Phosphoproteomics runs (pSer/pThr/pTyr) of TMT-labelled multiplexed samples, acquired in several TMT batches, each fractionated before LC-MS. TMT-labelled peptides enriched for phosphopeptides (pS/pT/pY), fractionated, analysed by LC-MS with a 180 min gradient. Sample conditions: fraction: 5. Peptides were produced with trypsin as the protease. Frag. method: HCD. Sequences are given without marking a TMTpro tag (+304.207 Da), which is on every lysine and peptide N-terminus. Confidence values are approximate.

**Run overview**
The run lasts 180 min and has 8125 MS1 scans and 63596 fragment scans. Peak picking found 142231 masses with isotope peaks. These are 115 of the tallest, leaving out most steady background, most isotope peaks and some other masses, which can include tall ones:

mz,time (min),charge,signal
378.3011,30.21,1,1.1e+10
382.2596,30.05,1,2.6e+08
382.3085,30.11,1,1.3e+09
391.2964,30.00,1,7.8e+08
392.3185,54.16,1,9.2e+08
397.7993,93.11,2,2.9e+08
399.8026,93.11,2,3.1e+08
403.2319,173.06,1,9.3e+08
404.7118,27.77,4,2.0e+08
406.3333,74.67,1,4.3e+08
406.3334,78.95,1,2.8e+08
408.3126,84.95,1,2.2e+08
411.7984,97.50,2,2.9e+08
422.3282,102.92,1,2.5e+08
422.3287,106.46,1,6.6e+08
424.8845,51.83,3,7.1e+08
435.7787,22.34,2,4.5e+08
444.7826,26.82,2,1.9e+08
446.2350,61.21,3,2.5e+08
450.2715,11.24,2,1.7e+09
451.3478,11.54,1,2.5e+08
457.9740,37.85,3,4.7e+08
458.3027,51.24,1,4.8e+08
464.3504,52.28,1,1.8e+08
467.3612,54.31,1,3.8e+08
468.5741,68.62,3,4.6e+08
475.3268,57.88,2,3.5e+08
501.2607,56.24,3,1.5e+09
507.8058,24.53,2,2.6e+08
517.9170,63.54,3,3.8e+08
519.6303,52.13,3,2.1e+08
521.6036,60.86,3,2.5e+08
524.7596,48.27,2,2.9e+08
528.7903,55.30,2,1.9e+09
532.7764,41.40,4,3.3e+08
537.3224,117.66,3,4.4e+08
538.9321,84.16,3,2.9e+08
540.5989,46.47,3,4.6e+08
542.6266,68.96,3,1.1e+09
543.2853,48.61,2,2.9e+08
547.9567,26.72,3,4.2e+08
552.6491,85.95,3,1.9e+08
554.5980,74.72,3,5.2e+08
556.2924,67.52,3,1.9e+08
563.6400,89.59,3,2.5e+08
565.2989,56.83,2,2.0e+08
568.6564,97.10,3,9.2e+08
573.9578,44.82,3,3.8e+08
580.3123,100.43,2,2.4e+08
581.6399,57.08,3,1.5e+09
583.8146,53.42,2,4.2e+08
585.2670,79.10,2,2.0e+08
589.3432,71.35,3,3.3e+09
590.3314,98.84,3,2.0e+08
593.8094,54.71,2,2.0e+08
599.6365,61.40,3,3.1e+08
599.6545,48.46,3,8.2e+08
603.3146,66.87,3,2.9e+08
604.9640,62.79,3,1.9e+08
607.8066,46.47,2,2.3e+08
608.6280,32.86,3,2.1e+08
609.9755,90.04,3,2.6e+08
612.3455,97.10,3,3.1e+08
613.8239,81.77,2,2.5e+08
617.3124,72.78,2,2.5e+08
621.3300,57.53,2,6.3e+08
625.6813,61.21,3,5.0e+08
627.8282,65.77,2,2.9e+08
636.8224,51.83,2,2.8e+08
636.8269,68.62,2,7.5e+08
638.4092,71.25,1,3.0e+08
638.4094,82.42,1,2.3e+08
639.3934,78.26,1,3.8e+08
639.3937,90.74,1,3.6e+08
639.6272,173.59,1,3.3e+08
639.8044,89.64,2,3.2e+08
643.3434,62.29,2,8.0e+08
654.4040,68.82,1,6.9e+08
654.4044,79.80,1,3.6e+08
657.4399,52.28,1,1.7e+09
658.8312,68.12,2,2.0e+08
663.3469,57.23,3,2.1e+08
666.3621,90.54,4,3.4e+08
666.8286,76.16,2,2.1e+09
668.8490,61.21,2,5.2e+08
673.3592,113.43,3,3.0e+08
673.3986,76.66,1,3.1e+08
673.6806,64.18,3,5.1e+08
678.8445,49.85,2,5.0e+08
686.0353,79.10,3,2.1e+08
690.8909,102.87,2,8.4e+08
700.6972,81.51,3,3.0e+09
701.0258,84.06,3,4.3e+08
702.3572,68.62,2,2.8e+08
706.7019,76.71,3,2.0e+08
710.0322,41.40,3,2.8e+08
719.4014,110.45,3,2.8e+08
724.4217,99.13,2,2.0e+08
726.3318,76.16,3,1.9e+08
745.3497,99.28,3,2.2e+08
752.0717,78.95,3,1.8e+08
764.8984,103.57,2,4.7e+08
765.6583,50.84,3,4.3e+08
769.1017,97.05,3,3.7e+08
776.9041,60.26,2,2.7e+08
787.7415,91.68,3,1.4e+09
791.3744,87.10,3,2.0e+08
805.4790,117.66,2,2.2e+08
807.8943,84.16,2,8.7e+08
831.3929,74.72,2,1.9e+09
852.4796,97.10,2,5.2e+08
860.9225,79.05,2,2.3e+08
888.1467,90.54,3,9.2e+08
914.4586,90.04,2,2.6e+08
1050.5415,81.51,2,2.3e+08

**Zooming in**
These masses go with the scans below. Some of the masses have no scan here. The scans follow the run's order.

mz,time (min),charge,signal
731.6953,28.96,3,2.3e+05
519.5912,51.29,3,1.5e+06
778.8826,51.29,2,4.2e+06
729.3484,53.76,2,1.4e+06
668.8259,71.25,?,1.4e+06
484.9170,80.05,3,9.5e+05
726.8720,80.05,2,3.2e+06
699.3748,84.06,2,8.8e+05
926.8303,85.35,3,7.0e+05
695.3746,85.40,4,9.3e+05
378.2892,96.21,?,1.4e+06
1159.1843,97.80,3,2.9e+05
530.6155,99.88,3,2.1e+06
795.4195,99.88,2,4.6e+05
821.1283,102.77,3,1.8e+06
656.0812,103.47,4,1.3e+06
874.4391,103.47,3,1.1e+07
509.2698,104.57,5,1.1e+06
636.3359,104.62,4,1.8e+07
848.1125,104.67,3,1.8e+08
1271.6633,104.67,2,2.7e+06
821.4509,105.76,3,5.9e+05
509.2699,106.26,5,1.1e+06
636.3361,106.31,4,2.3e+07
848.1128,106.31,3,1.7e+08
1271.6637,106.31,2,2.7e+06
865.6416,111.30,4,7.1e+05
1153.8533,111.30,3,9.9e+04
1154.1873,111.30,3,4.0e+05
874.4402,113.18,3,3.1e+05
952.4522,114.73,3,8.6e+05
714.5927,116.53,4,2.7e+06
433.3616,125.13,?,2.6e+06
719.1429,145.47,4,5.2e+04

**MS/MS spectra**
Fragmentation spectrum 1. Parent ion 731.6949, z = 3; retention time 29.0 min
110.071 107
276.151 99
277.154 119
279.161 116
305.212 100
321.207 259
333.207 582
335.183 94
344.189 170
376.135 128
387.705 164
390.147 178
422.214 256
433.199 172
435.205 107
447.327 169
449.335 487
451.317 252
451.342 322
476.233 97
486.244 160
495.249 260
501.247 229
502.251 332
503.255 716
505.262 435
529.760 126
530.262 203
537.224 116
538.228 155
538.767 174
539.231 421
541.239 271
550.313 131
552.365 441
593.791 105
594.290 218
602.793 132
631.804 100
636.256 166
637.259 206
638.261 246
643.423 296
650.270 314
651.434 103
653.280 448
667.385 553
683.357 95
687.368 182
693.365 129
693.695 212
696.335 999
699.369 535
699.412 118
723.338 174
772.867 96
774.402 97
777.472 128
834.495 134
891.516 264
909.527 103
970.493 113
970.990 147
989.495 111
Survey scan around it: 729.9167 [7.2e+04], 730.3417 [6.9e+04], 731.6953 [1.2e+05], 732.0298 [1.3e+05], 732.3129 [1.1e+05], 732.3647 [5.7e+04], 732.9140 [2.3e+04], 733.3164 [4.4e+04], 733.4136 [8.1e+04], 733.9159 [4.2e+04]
Peak identities:
ion	m/z
y2	552.37
y7-H2O	891.52
b7²⁺	495.25
b6-H2O²⁺	422.21
y1	451.32
b4	687.37
b4²⁺	344.19
b5²⁺	387.71
b7-H2O²⁺	486.24
y6-H2O	834.50
y9²⁺	602.79
b3	550.31
y5-H2O	777.47
b8-H3PO4²⁺	529.76
b7	989.50
imm(H)	110.07
b9-H3PO4²⁺	593.79
y7	909.53
y3	651.43
tag ion	305.21
b5	774.40
b4-H2O²⁺	335.18
Matches: {"ASSHSSQS[Phospho]QGGGSVTK": "weak", "ASSHSS[Phospho]QSQGGGSVTK": "very weak", "ASSHSSQSQGGGS[Phospho]VTK": "very weak"}
The doubt is over which residue is modified.

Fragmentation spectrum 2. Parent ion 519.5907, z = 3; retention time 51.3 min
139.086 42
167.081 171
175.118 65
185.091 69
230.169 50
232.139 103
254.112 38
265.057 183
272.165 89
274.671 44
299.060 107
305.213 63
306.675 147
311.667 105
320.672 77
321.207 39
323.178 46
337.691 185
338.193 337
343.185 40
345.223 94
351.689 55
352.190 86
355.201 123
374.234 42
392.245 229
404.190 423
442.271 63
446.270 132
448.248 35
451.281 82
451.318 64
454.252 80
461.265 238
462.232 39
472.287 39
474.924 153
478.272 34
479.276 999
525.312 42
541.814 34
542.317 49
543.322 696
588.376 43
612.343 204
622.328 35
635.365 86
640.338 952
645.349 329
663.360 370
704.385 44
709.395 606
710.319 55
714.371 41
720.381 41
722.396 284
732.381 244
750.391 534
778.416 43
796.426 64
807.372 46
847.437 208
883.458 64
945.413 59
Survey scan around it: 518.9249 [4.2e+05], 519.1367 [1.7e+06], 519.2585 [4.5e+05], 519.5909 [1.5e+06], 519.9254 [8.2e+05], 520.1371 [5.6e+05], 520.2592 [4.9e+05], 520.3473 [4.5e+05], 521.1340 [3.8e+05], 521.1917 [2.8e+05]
Peak identities:
ion	m/z
b2	479.28
y5	543.32
y7-H3PO4	709.40
b5	750.39
y7²⁺	404.19
b4	663.36
b4-H2O	645.35
a5	722.40
b5-H2O	732.38
b2-H2O	461.27
b1	392.25
b6	847.44
y6-H3PO4	612.34
int PS[Phospho]	265.06
int SP-H2O	167.08
y6-H3PO4²⁺	306.68
y4	446.27
y7-H3PO4²⁺	355.20
y2	232.14
y3	345.22
y5²⁺	272.17
a4	635.37
a2	451.28
int SP	185.09
y1	175.12
y9-H3PO4	883.46
y8-H3PO4	796.43
tag ion	305.21
y6	710.32
y7	807.37
y5-H2O	525.31
Matches: {"SSPSSPS[Phospho]PTLGR": "very strong"}

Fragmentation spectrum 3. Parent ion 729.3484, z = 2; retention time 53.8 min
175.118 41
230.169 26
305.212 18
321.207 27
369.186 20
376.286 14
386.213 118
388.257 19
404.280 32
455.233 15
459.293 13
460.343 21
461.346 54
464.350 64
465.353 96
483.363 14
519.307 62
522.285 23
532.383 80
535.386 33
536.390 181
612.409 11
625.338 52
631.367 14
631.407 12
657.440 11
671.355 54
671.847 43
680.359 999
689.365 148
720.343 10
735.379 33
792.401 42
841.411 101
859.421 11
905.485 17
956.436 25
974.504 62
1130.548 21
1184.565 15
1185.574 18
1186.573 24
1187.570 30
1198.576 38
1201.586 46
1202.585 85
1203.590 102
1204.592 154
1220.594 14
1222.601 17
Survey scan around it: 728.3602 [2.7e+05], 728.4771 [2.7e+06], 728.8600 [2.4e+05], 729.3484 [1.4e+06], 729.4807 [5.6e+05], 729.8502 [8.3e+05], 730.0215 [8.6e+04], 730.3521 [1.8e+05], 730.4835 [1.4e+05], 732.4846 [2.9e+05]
Peak identities:
ion	m/z
precursor-H3PO4²⁺	680.36
y3	386.21
y8-H3PO4	841.41
b2	519.31
b7-H3PO4	974.50
y6-H3PO4	625.34
b5	792.40
y1	175.12
b4	735.38
b1	404.28
y9-H3PO4	956.44
y3-NH3	369.19
tag ion	305.21
b6	905.49
y4-H3PO4	455.23
a1	376.29
precursor-H2O²⁺	720.34
Matches: {"VDSEGIS[Phospho]PNR": "very strong"}

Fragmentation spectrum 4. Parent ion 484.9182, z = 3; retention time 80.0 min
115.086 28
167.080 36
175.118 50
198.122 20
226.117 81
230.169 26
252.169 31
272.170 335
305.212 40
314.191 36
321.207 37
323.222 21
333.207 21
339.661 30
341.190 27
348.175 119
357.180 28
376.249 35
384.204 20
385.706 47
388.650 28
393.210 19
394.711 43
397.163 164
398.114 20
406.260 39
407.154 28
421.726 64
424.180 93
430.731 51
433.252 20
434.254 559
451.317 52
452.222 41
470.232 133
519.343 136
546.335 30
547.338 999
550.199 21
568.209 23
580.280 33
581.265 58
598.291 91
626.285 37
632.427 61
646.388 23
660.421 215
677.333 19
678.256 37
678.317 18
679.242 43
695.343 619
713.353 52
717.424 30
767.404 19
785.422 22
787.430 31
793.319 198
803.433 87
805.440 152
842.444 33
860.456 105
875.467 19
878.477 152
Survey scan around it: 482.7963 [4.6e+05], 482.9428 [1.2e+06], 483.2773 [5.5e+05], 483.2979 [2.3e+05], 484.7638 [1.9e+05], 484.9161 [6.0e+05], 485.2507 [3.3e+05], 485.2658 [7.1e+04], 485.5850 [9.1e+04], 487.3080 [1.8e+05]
Peak identities:
ion	m/z
b2	547.34
y6-H3PO4	695.34
b1	434.25
y2	272.17
b3	660.42
y6	793.32
y6²⁺	397.16
a2	519.34
y4-H3PO4	470.23
y6-H3PO4²⁺	348.18
y5-H3PO4	598.29
int PQ	226.12
a3	632.43
y1	175.12
y5-NH3	679.24
tag ion	305.21
a1	406.26
y5-H2O	678.26
y6-NH3²⁺	388.65
y3-H3PO4	341.19
y4	568.21
y4-H2O	550.20
int PQ-CO	198.12
Matches: {"ELIPQES[Phospho]PR": "very strong"}

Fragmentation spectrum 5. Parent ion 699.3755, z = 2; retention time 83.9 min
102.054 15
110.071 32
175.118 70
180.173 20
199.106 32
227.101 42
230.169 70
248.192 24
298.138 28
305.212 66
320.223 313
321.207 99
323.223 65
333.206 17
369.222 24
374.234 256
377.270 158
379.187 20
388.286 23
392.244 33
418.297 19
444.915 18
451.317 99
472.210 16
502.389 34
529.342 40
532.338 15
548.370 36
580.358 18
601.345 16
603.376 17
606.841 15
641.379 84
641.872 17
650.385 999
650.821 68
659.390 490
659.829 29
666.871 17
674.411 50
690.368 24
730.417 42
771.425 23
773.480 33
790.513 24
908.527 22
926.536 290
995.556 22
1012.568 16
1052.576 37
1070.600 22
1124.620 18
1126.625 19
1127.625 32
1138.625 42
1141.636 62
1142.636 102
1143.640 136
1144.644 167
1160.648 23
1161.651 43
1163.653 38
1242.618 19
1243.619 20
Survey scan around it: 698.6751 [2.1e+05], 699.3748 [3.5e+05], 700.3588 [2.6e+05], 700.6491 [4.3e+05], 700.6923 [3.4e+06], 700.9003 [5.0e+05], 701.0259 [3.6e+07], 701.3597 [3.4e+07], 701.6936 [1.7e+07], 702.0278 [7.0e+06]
Peak identities:
ion	m/z
precursor-H3PO4²⁺	650.39
y8	926.54
y1	175.12
tag ion	305.21
y6	730.42
y4	529.34
precursor-H2O²⁺	690.37
b5-H3PO4	771.43
y8-H2O	908.53
b7-H3PO4	1012.57
b1	472.21
Matches: {"S[Phospho]PVSNLQLR": "moderate"}

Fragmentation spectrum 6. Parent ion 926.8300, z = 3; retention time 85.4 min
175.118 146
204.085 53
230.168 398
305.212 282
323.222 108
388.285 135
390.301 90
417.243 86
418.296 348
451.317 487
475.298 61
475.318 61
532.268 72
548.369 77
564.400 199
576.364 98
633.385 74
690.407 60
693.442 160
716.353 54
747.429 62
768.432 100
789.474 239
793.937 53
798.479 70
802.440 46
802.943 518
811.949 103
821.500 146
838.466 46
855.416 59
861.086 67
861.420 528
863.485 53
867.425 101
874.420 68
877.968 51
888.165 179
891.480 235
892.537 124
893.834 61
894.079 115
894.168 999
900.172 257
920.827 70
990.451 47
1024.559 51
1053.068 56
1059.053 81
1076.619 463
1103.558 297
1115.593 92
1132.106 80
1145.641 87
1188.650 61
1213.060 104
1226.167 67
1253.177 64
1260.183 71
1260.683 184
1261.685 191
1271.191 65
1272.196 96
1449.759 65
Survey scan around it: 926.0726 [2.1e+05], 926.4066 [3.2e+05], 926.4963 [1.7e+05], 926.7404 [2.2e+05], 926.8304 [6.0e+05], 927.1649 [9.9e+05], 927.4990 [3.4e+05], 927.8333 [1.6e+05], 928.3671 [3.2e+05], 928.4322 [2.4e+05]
Peak identities:
ion	m/z
precursor-H3PO4³⁺	894.17
b12-H3PO4²⁺	802.94
y1	451.32
y7	1076.62
b1	418.30
b10	1103.56
tag ion	305.21
y9-H3PO4²⁺	789.47
b8	891.48
y2	564.40
y3	693.44
y4	821.50
y5	892.54
b11²⁺	768.43
b3	576.36
b18-H3PO4²⁺	1115.59
a1	390.30
y8-H3PO4	1145.64
b17-H3PO4²⁺	1059.05
y18-H3PO4²⁺	1132.11
a3	548.37
b4	633.39
precursor-H2O³⁺	920.83
b6	747.43
b2	475.32
b5	690.41
y16-H3PO4²⁺	1053.07
a8	863.49
y15-H3PO4²⁺	1024.56
y9²⁺	838.47
Matches: {"LGTGGGGSPDKS[Phospho]PSAQELK": "very strong"}

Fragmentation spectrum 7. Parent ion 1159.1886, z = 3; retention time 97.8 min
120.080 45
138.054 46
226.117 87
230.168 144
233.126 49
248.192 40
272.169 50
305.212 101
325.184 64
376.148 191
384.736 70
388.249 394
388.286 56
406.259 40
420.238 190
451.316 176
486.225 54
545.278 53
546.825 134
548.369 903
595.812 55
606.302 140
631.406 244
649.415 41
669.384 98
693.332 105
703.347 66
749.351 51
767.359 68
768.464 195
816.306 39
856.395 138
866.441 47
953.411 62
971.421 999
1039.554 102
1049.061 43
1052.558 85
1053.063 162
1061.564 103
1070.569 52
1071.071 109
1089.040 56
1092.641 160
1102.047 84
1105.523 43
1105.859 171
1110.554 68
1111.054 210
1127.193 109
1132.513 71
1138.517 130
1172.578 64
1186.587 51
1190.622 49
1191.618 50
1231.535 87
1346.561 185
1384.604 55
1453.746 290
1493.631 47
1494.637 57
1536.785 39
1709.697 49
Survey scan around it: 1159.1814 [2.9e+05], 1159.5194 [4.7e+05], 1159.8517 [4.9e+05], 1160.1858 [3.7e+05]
Peak identities:
ion	m/z
b6	971.42
y2	548.37
y3-H3PO4	631.41
y4-H3PO4	768.46
int YDP	376.15
b1	420.24
b9	1346.56
y1	451.32
y7-H3PO4	1092.64
b3	606.30
b5	856.40
y7-H3PO4²⁺	546.83
b4	693.33
tag ion	305.21
int PQ	226.12
b8	1231.54
y4-H3PO4²⁺	384.74
int PQV	325.18
b6-H2O	953.41
b10+i	1494.64
y7²⁺	595.81
y7+i	1191.62
y7	1190.62
b12	1709.70
y4	866.44
b10	1493.63
imm(F)	120.08
Matches: {"DGESYDPYDFSEAETQM[Oxidation]PQVHT[Phospho]PK": "very strong"}

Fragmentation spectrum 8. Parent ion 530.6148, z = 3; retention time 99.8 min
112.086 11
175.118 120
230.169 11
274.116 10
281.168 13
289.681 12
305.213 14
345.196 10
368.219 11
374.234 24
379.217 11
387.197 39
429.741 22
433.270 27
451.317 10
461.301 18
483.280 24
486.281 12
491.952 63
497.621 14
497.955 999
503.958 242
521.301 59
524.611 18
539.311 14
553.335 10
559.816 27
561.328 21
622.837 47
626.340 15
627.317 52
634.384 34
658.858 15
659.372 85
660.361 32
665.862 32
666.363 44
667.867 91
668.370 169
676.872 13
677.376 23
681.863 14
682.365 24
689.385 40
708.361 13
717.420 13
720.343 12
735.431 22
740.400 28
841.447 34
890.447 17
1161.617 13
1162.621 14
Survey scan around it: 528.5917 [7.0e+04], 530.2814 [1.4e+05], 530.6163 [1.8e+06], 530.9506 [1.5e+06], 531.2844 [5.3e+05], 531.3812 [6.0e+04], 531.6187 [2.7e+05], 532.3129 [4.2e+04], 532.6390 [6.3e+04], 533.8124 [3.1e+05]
Peak identities:
ion	m/z
precursor-H3PO4³⁺	497.96
y1	175.12
b9-H3PO4²⁺	659.37
b2-H3PO4	521.30
y5-NH3	627.32
y3	387.20
b3-H3PO4	634.38
y7-NH3	841.45
y6-NH3	740.40
y9²⁺	559.82
b4-H3PO4	735.43
y7²⁺	429.74
precursor-H2O³⁺	524.61
tag ion	305.21
b9²⁺	708.36
y8²⁺	486.28
y6²⁺	379.22
imm(R-NH3)	112.09
b7-H3PO4²⁺	553.34
Matches: {"S[Phospho]FLTLTRPDR": "very strong"}

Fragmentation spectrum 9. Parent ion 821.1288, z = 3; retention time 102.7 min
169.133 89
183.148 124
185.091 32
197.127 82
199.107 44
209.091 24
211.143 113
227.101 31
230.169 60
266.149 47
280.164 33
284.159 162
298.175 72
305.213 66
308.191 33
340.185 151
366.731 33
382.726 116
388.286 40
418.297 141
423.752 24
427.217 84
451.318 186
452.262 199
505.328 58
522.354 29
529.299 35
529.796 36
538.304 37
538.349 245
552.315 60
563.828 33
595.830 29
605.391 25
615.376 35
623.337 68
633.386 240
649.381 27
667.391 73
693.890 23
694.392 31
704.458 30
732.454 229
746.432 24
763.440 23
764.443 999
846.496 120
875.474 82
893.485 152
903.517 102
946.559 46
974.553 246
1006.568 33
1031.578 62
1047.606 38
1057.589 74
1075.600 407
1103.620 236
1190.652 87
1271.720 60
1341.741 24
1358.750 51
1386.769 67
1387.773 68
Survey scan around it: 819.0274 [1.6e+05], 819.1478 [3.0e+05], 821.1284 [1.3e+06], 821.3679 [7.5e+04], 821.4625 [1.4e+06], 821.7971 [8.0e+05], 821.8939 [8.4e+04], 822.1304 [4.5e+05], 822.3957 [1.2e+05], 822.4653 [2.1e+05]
Peak identities:
ion	m/z
y4	764.44
b8	1075.60
b7	974.55
y2	538.35
b3	633.39
y7	1103.62
b4	732.45
y1	451.32
int PVS	284.16
y5	893.49
int PIE	340.19
b1	418.30
int PI-CO	183.15
b5	846.50
y4²⁺	382.73
int PI	211.14
b6	903.52
int PV-CO	169.13
y8	1190.65
int SPIE	427.22
int PV	197.13
y5-H2O	875.47
b8-H2O	1057.59
y3	667.39
int TPV	298.18
int PVSPIE	623.34
y10+i	1387.77
y10	1386.77
tag ion	305.21
b10	1271.72
y7²⁺	552.32
b2	505.33
b11	1358.75
int PVS-H2O	266.15
a7	946.56
int TP	199.11
a8	1047.61
b3-H2O	615.38
int TPV-H2O	280.16
y6	1006.57
int SP	185.09
int EP	227.10
y10²⁺+i	694.39
a4	704.46
y8²⁺	595.83
y3-H2O	649.38
a3	605.39
y4-H2O	746.43
int EP-H2O	209.09
y10²⁺	693.89
Matches: {"LSQVNGATPVSPIEPESK": "very strong"}

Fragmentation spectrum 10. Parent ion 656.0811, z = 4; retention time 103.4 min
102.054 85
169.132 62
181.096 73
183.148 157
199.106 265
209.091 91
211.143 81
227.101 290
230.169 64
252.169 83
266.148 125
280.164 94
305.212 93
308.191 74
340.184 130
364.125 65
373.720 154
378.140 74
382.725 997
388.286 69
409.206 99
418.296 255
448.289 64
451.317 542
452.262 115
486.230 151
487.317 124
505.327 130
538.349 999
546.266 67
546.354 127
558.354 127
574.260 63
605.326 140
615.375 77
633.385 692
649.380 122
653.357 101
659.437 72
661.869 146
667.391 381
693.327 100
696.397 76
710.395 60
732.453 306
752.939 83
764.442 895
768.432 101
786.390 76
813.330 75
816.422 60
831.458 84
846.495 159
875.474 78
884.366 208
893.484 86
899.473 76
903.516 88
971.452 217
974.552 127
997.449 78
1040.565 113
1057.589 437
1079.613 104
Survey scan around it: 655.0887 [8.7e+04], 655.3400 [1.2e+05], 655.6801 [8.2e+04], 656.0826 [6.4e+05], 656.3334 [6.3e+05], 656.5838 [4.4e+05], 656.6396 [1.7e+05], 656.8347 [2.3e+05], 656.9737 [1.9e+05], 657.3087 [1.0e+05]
Compared with scan 9, this peptide measures about 159.93 Da heavier. The peaks in common include scan 9's b6, b7, y1, y2, y3, y4, y4²⁺ and y5.
Peak identities:
ion	m/z
y2	538.35
y4²⁺	382.73
y4	764.44
b3	633.39
y1	451.32
b8-H3PO4	1057.59
y3	667.39
b4	732.45
int EP	227.10
int EP-CO	199.11
b1	418.30
b5	846.50
int PI-CO	183.15
y4-H2O²⁺	373.72
int PIE	340.18
b2	505.33
b7	974.55
b2-H2O	487.32
y3-H2O	649.38
tag ion	305.21
int EP-H2O	209.09
b6	903.52
y5	893.48
imm(E)	102.05
int PI	211.14
y5-H2O	875.47
b3-H2O	615.38
int T[Phospho]PV	378.14
int PVS[Phospho]	364.13
int PVS[Phospho]PI	574.26
Matches: {"LSQVNGAT[Phospho]PVS[Phospho]PIEPESK": "strong"}

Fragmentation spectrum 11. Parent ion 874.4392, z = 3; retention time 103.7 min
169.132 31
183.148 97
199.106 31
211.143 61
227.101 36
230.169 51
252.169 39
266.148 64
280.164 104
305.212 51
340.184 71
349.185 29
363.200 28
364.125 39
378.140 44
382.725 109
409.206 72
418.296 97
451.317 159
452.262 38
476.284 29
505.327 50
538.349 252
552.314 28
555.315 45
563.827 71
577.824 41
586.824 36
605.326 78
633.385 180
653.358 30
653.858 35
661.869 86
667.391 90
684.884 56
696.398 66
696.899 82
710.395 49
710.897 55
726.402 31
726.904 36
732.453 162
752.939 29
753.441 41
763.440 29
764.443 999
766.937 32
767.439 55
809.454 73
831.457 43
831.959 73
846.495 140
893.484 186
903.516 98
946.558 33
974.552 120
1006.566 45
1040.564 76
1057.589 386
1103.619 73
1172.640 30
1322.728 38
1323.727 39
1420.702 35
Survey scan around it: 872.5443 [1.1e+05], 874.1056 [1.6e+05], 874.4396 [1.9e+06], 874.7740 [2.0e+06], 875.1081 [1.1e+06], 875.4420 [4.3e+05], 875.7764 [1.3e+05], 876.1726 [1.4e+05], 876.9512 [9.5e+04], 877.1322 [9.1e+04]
The same neutral mass as scan 10, at another charge and at about the same time. Recurring here: that scan's b6, b7, y1, y2, y3, y4, y4²⁺ and y5.
Peak identities:
ion	m/z
y4	764.44
b8-H3PO4	1057.59
y2	538.35
y5	893.48
b3	633.39
b4	732.45
y1	451.32
b5	846.50
b7	974.55
y4²⁺	382.73
b6	903.52
int PI-CO	183.15
b1	418.30
y3	667.39
y7	1103.62
int PIE	340.18
int PI	211.14
y10-H3PO4²⁺	684.88
tag ion	305.21
b2	505.33
y6	1006.57
int T[Phospho]PV	378.14
int PVS[Phospho]	364.13
y8-H3PO4²⁺	586.82
int EP	227.10
b11-H3PO4	1420.70
a7	946.56
int EP-CO	199.11
y8-H3PO4	1172.64
y7²⁺	552.31
Matches: {"LSQVNGAT[Phospho]PVS[Phospho]PIEPESK": "very strong"}

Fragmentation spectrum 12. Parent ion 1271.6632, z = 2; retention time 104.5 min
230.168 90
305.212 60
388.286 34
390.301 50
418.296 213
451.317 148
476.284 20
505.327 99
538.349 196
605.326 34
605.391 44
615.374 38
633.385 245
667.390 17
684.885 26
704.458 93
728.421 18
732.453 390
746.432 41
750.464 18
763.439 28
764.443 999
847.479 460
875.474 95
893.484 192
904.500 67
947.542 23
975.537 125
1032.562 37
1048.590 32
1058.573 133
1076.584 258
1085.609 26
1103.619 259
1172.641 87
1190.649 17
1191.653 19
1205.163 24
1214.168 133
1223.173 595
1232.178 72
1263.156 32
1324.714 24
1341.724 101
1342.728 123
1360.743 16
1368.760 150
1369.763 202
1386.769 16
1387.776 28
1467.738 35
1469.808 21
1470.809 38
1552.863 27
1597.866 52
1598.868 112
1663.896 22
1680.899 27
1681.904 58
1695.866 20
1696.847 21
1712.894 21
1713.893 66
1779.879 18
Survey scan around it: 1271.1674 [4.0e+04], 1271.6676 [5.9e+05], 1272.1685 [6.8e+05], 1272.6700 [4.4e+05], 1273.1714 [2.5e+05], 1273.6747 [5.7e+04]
Against scan 10, the neutral mass is about 78.98 Da lighter. Shared peaks include scan 10's b2, b3, b4, y1, y2, y3, y4 and y5.
Peak identities:
ion	m/z
y4	764.44
b5	847.48
b4	732.45
y7	1103.62
b3	633.39
b1	418.30
y10-H2O+i	1369.76
y2	538.35
y5	893.48
y10-H2O	1368.76
y1	451.32
b8-H3PO4	1058.57
b7	975.54
b11-H3PO4+i	1342.73
b11-H3PO4	1341.72
b2	505.33
y5-H2O	875.47
a4	704.46
y8-H2O	1172.64
b6	904.50
tag ion	305.21
y13-H3PO4	1597.87
a1	390.30
a3	605.39
y4-H2O	746.43
b3-H2O	615.37
y11-H3PO4+i	1470.81
precursor-NH3²⁺	1263.16
b14-H3PO4	1680.90
y10-H2O²⁺	684.89
y7-H2O	1085.61
a7	947.54
y11-H3PO4	1469.81
y14-H3PO4	1712.89
y8+i	1191.65
y8	1190.65
y3	667.39
y10	1386.77
Matches: {"LSQVN[Deamidated]GAT[Phospho]PVSPIEPESK": "strong"}

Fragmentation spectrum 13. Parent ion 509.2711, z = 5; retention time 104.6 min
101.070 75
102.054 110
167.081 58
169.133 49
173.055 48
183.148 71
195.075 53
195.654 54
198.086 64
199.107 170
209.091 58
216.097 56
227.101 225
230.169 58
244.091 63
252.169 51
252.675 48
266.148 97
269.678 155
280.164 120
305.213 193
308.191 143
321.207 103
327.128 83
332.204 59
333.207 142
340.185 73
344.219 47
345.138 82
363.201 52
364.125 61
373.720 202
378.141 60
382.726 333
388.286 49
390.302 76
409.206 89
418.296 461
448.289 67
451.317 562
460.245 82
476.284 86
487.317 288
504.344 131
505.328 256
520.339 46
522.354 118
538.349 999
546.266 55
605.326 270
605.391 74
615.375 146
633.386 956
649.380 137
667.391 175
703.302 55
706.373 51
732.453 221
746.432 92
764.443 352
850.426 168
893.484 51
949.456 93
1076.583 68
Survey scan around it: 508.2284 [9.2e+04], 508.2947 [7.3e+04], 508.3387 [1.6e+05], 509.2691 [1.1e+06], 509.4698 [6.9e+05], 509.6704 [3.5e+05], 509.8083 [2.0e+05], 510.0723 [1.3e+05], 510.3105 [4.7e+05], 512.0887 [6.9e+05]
The same neutral mass as scan 12, at another charge and at about the same time. A modification may sit on another residue here, which would move the fragments between the two sites. The peaks in common include that scan's b2, b3, b4, y1, y2, y3, y4 and y5.
Peak identities:
ion	m/z
y2	538.35
b3	633.39
y1	451.32
b1	418.30
y4	764.44
y4²⁺	382.73
b2-H2O	487.32
b2	505.33
int EP	227.10
b4	732.45
y4-H2O²⁺	373.72
tag ion	305.21
y3	667.39
int TP	199.11
y2²⁺	269.68
b3-H2O	615.38
y3-H2O	649.38
imm(E)	102.05
y4-H2O	746.43
int N[Deamidated]GAT	345.14
a1	390.30
imm(Q)	101.07
a3	605.39
int PIE	340.19
b8	1076.58
int SQ-H2O	198.09
int N[Deamidated]GA	244.09
int PVS[Phospho]	364.13
int S[Phospho]PI	378.14
int EP-H2O	209.09
int SQ	216.10
int PVS[Phospho]PIE	703.30
y5	893.48
int N[Deamidated]G	173.06
y2-H2O	520.34
Matches: {"LSQVN[Deamidated]GATPVS[Phospho]PIEPESK": "strong"}

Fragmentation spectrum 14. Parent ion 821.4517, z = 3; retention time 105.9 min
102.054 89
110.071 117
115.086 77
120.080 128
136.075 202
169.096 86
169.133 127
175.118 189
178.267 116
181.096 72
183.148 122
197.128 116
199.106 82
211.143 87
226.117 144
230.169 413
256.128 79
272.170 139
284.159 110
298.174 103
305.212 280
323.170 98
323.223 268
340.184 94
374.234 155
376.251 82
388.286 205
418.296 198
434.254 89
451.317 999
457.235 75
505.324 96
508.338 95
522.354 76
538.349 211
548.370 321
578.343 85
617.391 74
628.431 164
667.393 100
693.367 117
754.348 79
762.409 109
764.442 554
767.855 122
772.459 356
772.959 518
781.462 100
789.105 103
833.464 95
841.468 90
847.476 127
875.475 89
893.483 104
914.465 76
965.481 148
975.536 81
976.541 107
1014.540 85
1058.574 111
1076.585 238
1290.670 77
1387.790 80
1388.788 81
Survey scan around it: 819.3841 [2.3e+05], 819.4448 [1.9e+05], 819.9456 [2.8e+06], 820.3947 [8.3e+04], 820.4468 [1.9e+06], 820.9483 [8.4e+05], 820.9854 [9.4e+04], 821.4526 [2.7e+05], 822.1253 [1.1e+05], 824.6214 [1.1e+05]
Relative to scan 9, this peptide measures about 0.97 Da heavier. Recurring here: that scan's b1, b2, y1, y2, y3, y4 and y5. Moved by the same mass: that scan's b5 to 847.48, b7 to 975.54, b8 to 1076.59.
Peak identities:
ion	m/z
y1	451.32
y4	764.44
tag ion	305.21
b8	1076.59
y2	538.35
b1	418.30
b5	847.48
b8-H2O	1058.57
int PVS	284.16
y5	893.48
int TPV	298.17
y3	667.39
b2	505.32
int PIE	340.18
y5-H2O	875.48
imm(E)	102.05
b7	975.54
Matches: {"LSQVN[Deamidated]GATPVSPIEPESK": "moderate", "LSQ[Deamidated]VNGATPVSPIEPESK": "very weak"}
The doubt is over which residue is modified.

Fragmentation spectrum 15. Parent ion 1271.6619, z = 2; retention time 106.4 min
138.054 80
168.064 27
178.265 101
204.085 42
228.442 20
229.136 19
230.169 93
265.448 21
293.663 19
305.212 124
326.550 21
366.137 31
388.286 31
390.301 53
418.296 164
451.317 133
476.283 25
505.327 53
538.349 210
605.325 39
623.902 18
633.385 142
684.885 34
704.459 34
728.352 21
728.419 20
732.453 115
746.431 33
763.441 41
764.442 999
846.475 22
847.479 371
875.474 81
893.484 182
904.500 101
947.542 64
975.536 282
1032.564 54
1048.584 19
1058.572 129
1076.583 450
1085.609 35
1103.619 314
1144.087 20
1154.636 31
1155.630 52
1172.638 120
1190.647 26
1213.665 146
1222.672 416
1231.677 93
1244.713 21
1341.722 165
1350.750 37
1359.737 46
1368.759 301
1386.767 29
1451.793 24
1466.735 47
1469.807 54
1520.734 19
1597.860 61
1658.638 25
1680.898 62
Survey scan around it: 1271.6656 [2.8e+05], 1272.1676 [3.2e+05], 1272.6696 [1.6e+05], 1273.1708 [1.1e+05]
The same precursor as scan 12, but 2 min later. The peaks in common include scan 12's b7, y1, y2, y4, y5, y7, y8 and y10.
Peak identities:
ion	m/z
y4	764.44
precursor-H3PO4²⁺	1222.67
b5	847.48
y7	1103.62
y10-H2O	1368.76
b7	975.54
y2	538.35
y5	893.48
b11-H3PO4	1341.72
b1	418.30
b3	633.39
y1	451.32
b8-H3PO4	1058.57
tag ion	305.21
y8-H2O	1172.64
b4	732.45
b6	904.50
y5-H2O	875.47
a7	947.54
b14-H3PO4	1680.90
y13-H3PO4	1597.86
y11-H3PO4	1469.81
b2	505.33
a1	390.30
b9-H3PO4	1155.63
y7-H2O	1085.61
a4	704.46
y10-H2O²⁺	684.89
y4-H2O	746.43
y10	1386.77
y8	1190.65
Matches: {"LSQVN[Deamidated]GAT[Phospho]PVSPIEPESK": "strong"}

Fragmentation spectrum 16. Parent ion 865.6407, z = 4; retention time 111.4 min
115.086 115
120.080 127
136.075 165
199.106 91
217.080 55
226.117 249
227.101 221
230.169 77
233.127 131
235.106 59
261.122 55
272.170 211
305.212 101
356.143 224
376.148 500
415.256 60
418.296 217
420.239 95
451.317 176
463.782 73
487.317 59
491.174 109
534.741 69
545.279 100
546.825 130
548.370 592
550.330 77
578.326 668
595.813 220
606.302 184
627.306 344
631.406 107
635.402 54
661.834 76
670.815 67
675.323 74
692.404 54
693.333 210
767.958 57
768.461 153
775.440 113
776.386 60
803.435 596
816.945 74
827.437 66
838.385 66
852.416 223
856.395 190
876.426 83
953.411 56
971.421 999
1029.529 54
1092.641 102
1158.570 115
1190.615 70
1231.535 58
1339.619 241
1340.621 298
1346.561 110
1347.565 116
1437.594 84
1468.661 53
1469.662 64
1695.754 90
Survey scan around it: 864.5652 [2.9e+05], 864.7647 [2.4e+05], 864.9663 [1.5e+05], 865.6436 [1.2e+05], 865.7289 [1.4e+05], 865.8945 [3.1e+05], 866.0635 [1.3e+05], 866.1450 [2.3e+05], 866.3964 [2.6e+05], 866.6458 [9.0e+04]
Compared with scan 7, the neutral mass is about 16.01 Da lighter. Shared peaks include scan 7's b5, b6, b8, b9, y1, y2, y7 and y7²⁺.
Peak identities:
ion	m/z
b6	971.42
y2	548.37
int YDP	376.15
int PQ	226.12
y7²⁺	595.81
b4	693.33
b5	856.40
b3	606.30
y1	451.32
imm(Y)	136.08
y4-H3PO4	768.46
int PY-CO	233.13
y7-H3PO4²⁺	546.83
imm(F)	120.08
b9+i	1347.57
b9	1346.56
int DPYD	491.17
y3-H3PO4	631.41
y7-H3PO4	1092.64
tag ion	305.21
b1	420.24
b4-H2O	675.32
y7	1190.62
b5-H2O	838.39
int FS	235.11
b8	1231.54
b6-H2O	953.41
int PY	261.12
int ES	217.08
Matches: {"DGESYDPYDFSEAETQMPQVHT[Phospho]PK": "strong"}

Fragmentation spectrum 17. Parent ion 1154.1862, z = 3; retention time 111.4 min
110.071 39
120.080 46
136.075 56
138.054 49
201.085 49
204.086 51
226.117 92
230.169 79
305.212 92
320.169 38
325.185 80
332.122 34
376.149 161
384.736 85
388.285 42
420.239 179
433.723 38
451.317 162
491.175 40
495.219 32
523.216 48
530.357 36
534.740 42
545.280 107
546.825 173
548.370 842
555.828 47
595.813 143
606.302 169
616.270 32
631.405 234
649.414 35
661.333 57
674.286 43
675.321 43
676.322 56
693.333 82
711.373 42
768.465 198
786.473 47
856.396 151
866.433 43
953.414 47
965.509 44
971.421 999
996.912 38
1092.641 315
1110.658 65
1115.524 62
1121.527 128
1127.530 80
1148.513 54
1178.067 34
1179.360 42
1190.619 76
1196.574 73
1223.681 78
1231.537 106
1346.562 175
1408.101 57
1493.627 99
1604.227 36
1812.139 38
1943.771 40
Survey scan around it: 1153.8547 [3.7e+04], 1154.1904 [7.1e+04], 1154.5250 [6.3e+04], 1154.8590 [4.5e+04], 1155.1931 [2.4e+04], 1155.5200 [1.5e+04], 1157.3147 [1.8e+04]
Peak identities:
ion	m/z
b6	971.42
y2	548.37
y7-H3PO4	1092.64
y3-H3PO4	631.41
y4-H3PO4	768.47
b1	420.24
b9	1346.56
y7-H3PO4²⁺	546.83
b3	606.30
y1	451.32
int YDP	376.15
b5	856.40
y7²⁺	595.81
b8	1231.54
b10	1493.63
int PQ	226.12
tag ion	305.21
y4-H3PO4²⁺	384.74
b4	693.33
int PQV	325.19
y8-H3PO4	1223.68
y7	1190.62
y8²⁺	661.33
b4-H2O+i	676.32
imm(Y)	136.08
int EA	201.09
int PYDF	523.22
b6-H2O	953.41
imm(F)	120.08
y5	965.51
y4	866.43
b4-H2O	675.32
y3-H2O	711.37
int DPYD	491.18
imm(H)	110.07
y4²⁺	433.72
y2-H2O	530.36
Matches: {"DGESYDPYDFSEAETQMPQVHT[Phospho]PK picked at isotope +1": "strong", "DGESYDPYDFSEAETQ[Deamidated]MPQVHT[Phospho]PK": "very weak"}
The 1 Da shift has two readings: isotope or deamidation.

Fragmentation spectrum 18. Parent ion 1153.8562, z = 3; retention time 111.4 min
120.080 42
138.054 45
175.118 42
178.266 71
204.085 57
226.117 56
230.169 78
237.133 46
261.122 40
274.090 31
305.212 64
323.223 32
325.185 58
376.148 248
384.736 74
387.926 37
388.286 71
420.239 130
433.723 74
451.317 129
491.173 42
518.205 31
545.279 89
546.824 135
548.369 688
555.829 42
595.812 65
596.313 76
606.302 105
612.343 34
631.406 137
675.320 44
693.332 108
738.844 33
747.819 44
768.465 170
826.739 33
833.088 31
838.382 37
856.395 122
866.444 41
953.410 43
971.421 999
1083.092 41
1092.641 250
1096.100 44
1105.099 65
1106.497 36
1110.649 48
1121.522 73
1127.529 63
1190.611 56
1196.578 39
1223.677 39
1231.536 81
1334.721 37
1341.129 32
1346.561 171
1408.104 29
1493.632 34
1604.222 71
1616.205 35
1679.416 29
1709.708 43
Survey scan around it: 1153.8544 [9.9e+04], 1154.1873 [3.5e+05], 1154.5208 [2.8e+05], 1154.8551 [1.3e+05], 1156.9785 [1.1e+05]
Same neutral mass as scan 16, at another charge and at about the same time. The peaks in common include that scan's b5, b6, b8, b9, y1, y2, y7 and y7²⁺.
Peak identities:
ion	m/z
b6	971.42
y2	548.37
y7-H3PO4	1092.64
int YDP	376.15
b9	1346.56
y4-H3PO4	768.47
y3-H3PO4	631.41
y7-H3PO4²⁺	546.82
b1	420.24
y1	451.32
b5	856.40
b4	693.33
b3	606.30
b8	1231.54
y7²⁺+i	596.31
y4-H3PO4²⁺	384.74
y4²⁺	433.72
y7²⁺	595.81
tag ion	305.21
int PQV	325.19
int PQ	226.12
y7	1190.61
int VH	237.13
b4-H2O	675.32
b6-H2O	953.41
b12	1709.71
imm(F)	120.08
int DPYD	491.17
y4	866.44
int PY	261.12
y8-H3PO4	1223.68
b5-H2O	838.38
y16-NH3²⁺	1106.50
y8-H3PO4²⁺	612.34
b10	1493.63
Matches: {"DGESYDPYDFSEAETQMPQVHT[Phospho]PK": "very strong"}

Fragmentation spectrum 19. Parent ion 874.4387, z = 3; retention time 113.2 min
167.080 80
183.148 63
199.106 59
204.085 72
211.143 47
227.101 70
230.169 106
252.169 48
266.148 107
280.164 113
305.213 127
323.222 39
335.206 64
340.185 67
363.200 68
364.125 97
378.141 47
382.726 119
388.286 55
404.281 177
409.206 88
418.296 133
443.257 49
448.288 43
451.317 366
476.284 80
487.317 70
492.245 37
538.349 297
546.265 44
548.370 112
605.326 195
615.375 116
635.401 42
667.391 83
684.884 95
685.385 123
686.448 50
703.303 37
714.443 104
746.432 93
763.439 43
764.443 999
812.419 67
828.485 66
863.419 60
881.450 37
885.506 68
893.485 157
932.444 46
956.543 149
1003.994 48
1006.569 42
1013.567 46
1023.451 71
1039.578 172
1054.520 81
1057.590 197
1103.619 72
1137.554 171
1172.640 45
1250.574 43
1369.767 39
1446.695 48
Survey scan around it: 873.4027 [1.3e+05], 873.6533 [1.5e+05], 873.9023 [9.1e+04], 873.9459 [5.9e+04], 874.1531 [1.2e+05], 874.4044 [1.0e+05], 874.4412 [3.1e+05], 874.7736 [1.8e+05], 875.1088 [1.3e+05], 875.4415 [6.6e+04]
The same neutral mass as scan 10, at another charge, but 10 min later. A modification may sit on another residue here, which would move the fragments between the two sites. The peaks in common include that scan's b1, y1, y2, y3, y4, y4²⁺ and y5.
Peak identities:
ion	m/z
y4	764.44
y1	451.32
y2	538.35
b8-H3PO4	1057.59
b8-H2O	1137.55
y5	893.49
b7-H3PO4	956.54
b1	418.30
tag ion	305.21
y10-H3PO4²⁺+i	685.39
y4²⁺	382.73
b3-H3PO4	615.38
b4-H3PO4	714.44
int PVS[Phospho]	364.13
y10-H3PO4²⁺	684.88
y4-H2O	746.43
y3	667.39
b7	1054.52
y7	1103.62
b2-H3PO4	487.32
int EP	227.10
b6-H3PO4	885.51
int PIE	340.19
b4	812.42
b5-H3PO4	828.49
int PI-CO	183.15
int TP	199.11
int S[Phospho]PI	378.14
int PI	211.14
y8-H3PO4	1172.64
y6	1006.57
int PVS[Phospho]PIE	703.30
Matches: {"LS[Phospho]QVNGATPVS[Phospho]PIEPESK": "very strong"}

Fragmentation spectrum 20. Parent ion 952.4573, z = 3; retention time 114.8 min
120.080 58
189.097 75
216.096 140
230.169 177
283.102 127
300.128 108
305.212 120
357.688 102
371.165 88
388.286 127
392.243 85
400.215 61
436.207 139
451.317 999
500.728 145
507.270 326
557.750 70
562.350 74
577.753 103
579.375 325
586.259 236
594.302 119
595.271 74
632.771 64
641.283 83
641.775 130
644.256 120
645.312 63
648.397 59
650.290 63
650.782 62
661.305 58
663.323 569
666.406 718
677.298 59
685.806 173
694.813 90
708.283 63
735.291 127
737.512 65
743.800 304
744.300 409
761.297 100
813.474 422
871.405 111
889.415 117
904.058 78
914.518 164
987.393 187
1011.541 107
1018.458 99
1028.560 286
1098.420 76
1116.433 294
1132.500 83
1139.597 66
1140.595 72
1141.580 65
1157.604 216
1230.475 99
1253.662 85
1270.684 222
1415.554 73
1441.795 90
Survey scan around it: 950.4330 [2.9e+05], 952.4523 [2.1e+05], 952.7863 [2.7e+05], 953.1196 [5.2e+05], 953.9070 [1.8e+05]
Peak identities:
ion	m/z
y1	451.32
y3	666.41
b4-H3PO4	663.32
y4	813.47
b2	507.27
y2	579.38
b7	1116.43
y6	1028.56
y8	1270.68
y7	1157.60
b6	987.39
y5	914.52
int NT	216.10
tag ion	305.21
b3	594.30
b6-H3PO4	889.42
int NGQ	300.13
y6-NH3	1011.54
b4	761.30
b7-H3PO4	1018.46
b8	1230.48
int NGQA	371.17
b1	392.24
y8-NH3	1253.66
b8-H3PO4	1132.50
b7-H2O	1098.42
y2-NH3	562.35
b10	1415.55
y7-H2O+i	1140.60
y7-H2O	1139.60
y3-H2O	648.40
imm(F)	120.08
Matches: {"SDSS[Phospho]PEENGQAVLENTFSQK": "very strong"}

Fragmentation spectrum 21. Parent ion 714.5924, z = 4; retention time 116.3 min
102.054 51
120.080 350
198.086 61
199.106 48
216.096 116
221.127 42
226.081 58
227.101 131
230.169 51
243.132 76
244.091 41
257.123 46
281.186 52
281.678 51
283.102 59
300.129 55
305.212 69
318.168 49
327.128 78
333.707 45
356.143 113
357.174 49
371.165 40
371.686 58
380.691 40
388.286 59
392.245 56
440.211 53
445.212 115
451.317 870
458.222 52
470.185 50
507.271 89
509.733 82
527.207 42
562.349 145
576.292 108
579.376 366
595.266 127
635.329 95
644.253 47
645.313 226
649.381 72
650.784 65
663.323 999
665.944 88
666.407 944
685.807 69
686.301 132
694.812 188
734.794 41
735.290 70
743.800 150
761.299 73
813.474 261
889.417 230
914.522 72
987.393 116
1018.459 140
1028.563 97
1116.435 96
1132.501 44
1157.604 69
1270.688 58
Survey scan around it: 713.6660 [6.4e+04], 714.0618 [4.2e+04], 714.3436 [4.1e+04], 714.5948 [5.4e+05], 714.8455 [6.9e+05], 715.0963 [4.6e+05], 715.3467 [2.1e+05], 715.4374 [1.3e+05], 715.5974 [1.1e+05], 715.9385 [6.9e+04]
Same neutral mass as scan 20, at another charge. A modification may sit on another residue here, which would move the fragments between the two sites. The peaks in common include scan 20's y1, y2, y3, y4, y5, y6, y7 and y8.
Peak identities:
ion	m/z
b4-H3PO4	663.32
y3	666.41
y1	451.32
y2	579.38
imm(F)	120.08
y4	813.47
b6-H3PO4	889.42
y2-NH3	562.35
b7-H3PO4	1018.46
int PE	227.10
b6	987.39
int NT	216.10
int PEE	356.14
b3-H3PO4	576.29
y6	1028.56
b7	1116.44
b2	507.27
int LE	243.13
b4	761.30
y3-NH3	649.38
y5	914.52
tag ion	305.21
y7	1157.60
int NT-H2O	198.09
y8	1270.69
int EN-H2O	226.08
b1	392.25
int NGQ	300.13
int LENT	458.22
imm(E)	102.05
y2-NH3²⁺	281.68
int PEEN	470.19
int LEN	357.17
int PE-CO	199.11
int GQA	257.12
y3²⁺	333.71
b8-H3PO4	1132.50
int PEENG	527.21
int EN	244.09
int NGQA	371.17
Matches: {"SDS[Phospho]SPEENGQAVLENTFSQK": "moderate", "SDSS[Phospho]PEENGQAVLENTFSQK": "very weak"}
The doubt is over which residue is modified.

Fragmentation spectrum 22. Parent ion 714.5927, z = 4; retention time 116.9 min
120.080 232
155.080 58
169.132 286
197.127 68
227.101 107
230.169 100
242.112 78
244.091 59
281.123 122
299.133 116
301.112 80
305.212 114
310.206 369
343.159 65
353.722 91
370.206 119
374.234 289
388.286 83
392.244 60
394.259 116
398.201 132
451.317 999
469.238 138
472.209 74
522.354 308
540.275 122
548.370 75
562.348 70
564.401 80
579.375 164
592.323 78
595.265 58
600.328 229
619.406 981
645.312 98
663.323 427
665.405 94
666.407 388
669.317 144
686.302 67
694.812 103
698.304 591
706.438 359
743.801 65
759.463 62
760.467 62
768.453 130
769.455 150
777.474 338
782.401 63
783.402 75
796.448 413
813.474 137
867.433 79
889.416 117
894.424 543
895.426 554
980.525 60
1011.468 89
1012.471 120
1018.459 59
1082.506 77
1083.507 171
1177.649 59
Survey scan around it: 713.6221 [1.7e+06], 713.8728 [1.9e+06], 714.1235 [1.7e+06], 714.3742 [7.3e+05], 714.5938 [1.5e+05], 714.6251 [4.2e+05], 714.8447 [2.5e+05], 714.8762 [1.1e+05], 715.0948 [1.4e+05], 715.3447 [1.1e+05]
Peak identities:
ion	m/z
y1	451.32
b4-H3PO4	663.32
y4-NH3	796.45
y3	666.41
imm(F)	120.08
y2	579.38
y4	813.47
b6-H3PO4	889.42
tag ion	305.21
int ENG	301.11
y2-NH3	562.35
b1	392.24
b7-H3PO4	1018.46
Matches: {"SDSS[Phospho]PEENGQAVLENTFSQK": "weak", "SDS[Phospho]SPEENGQAVLENTFSQK": "very weak", "S[Phospho]DSSPEENGQAVLENTFSQK": "very weak"}
The doubt is over which residue is modified.

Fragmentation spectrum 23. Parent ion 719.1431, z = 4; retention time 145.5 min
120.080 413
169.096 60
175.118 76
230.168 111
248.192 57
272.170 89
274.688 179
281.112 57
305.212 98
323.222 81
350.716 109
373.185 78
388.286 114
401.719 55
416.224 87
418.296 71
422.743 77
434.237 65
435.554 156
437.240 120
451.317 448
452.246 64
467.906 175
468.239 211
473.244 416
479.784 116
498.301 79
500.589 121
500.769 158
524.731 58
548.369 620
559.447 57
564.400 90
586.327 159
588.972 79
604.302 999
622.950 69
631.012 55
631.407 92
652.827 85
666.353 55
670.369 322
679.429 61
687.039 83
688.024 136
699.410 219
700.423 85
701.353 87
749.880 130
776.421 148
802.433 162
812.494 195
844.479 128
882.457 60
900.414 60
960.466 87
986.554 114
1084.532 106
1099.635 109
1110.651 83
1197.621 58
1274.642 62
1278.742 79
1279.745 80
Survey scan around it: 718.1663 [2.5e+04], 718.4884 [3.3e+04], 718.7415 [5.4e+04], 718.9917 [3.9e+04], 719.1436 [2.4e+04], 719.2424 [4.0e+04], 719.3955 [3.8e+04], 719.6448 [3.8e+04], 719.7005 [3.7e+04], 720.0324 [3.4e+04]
Peak identities:
ion	m/z
b7²⁺	604.30
y5	473.24
y7	699.41
y8	812.49
b4-H3PO4	802.43
y6	586.33
b10²⁺	749.88
tag ion	305.21
b9²⁺	701.35
y4	416.22
b8²⁺	652.83
y11	1110.65
y13+i	1279.75
y13	1278.74
y1	175.12
int PPPAA	434.24
b4	900.41
b13²⁺	882.46
b4-H3PO4²⁺	401.72
Matches: {"ERET[Phospho]PPLPPPPPAANLLLLGPSGR": "strong"}

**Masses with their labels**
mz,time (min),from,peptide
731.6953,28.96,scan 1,ASSHSSQS[Phospho]QGGGSVTK (site uncertain)
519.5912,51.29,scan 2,SSPSSPS[Phospho]PTLGR
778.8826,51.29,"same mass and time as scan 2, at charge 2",SSPSSPS[Phospho]PTLGR
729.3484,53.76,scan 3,VDSEGIS[Phospho]PNR
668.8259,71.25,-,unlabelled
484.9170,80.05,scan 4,ELIPQES[Phospho]PR
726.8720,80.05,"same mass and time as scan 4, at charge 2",ELIPQES[Phospho]PR
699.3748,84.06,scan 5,S[Phospho]PVSNLQLR (uncertain)
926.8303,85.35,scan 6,LGTGGGGSPDKS[Phospho]PSAQELK
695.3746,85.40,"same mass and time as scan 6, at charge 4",LGTGGGGSPDKS[Phospho]PSAQELK
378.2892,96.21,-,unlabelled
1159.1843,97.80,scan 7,DGESYDPYDFSEAETQM[Oxidation]PQVHT[Phospho]PK
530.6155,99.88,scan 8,S[Phospho]FLTLTRPDR
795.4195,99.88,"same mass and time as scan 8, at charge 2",S[Phospho]FLTLTRPDR
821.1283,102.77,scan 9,LSQVNGATPVSPIEPESK
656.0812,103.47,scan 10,LSQVNGAT[Phospho]PVS[Phospho]PIEPESK
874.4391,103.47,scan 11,LSQVNGAT[Phospho]PVS[Phospho]PIEPESK
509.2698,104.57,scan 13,LSQVN[Deamidated]GATPVS[Phospho]PIEPESK
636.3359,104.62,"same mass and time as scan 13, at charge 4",LSQVN[Deamidated]GATPVS[Phospho]PIEPESK
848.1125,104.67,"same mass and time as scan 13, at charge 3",LSQVN[Deamidated]GATPVS[Phospho]PIEPESK
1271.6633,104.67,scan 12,LSQVN[Deamidated]GAT[Phospho]PVSPIEPESK
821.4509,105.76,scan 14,LSQVN[Deamidated]GATPVSPIEPESK (site uncertain)
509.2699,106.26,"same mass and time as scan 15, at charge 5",LSQVN[Deamidated]GAT[Phospho]PVSPIEPESK
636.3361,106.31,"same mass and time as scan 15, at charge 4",LSQVN[Deamidated]GAT[Phospho]PVSPIEPESK
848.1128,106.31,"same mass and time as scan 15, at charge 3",LSQVN[Deamidated]GAT[Phospho]PVSPIEPESK
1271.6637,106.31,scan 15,LSQVN[Deamidated]GAT[Phospho]PVSPIEPESK
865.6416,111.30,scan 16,DGESYDPYDFSEAETQMPQVHT[Phospho]PK
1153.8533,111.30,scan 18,DGESYDPYDFSEAETQMPQVHT[Phospho]PK
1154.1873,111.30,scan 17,DGESYDPYDFSEAETQMPQVHT[Phospho]PK picked at isotope +1
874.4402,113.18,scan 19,LS[Phospho]QVNGATPVS[Phospho]PIEPESK
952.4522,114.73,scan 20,SDSS[Phospho]PEENGQAVLENTFSQK
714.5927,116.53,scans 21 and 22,SDS[Phospho]SPEENGQAVLENTFSQK (site uncertain)
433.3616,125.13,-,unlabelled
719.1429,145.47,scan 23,ERET[Phospho]PPLPPPPPAANLLLLGPSGR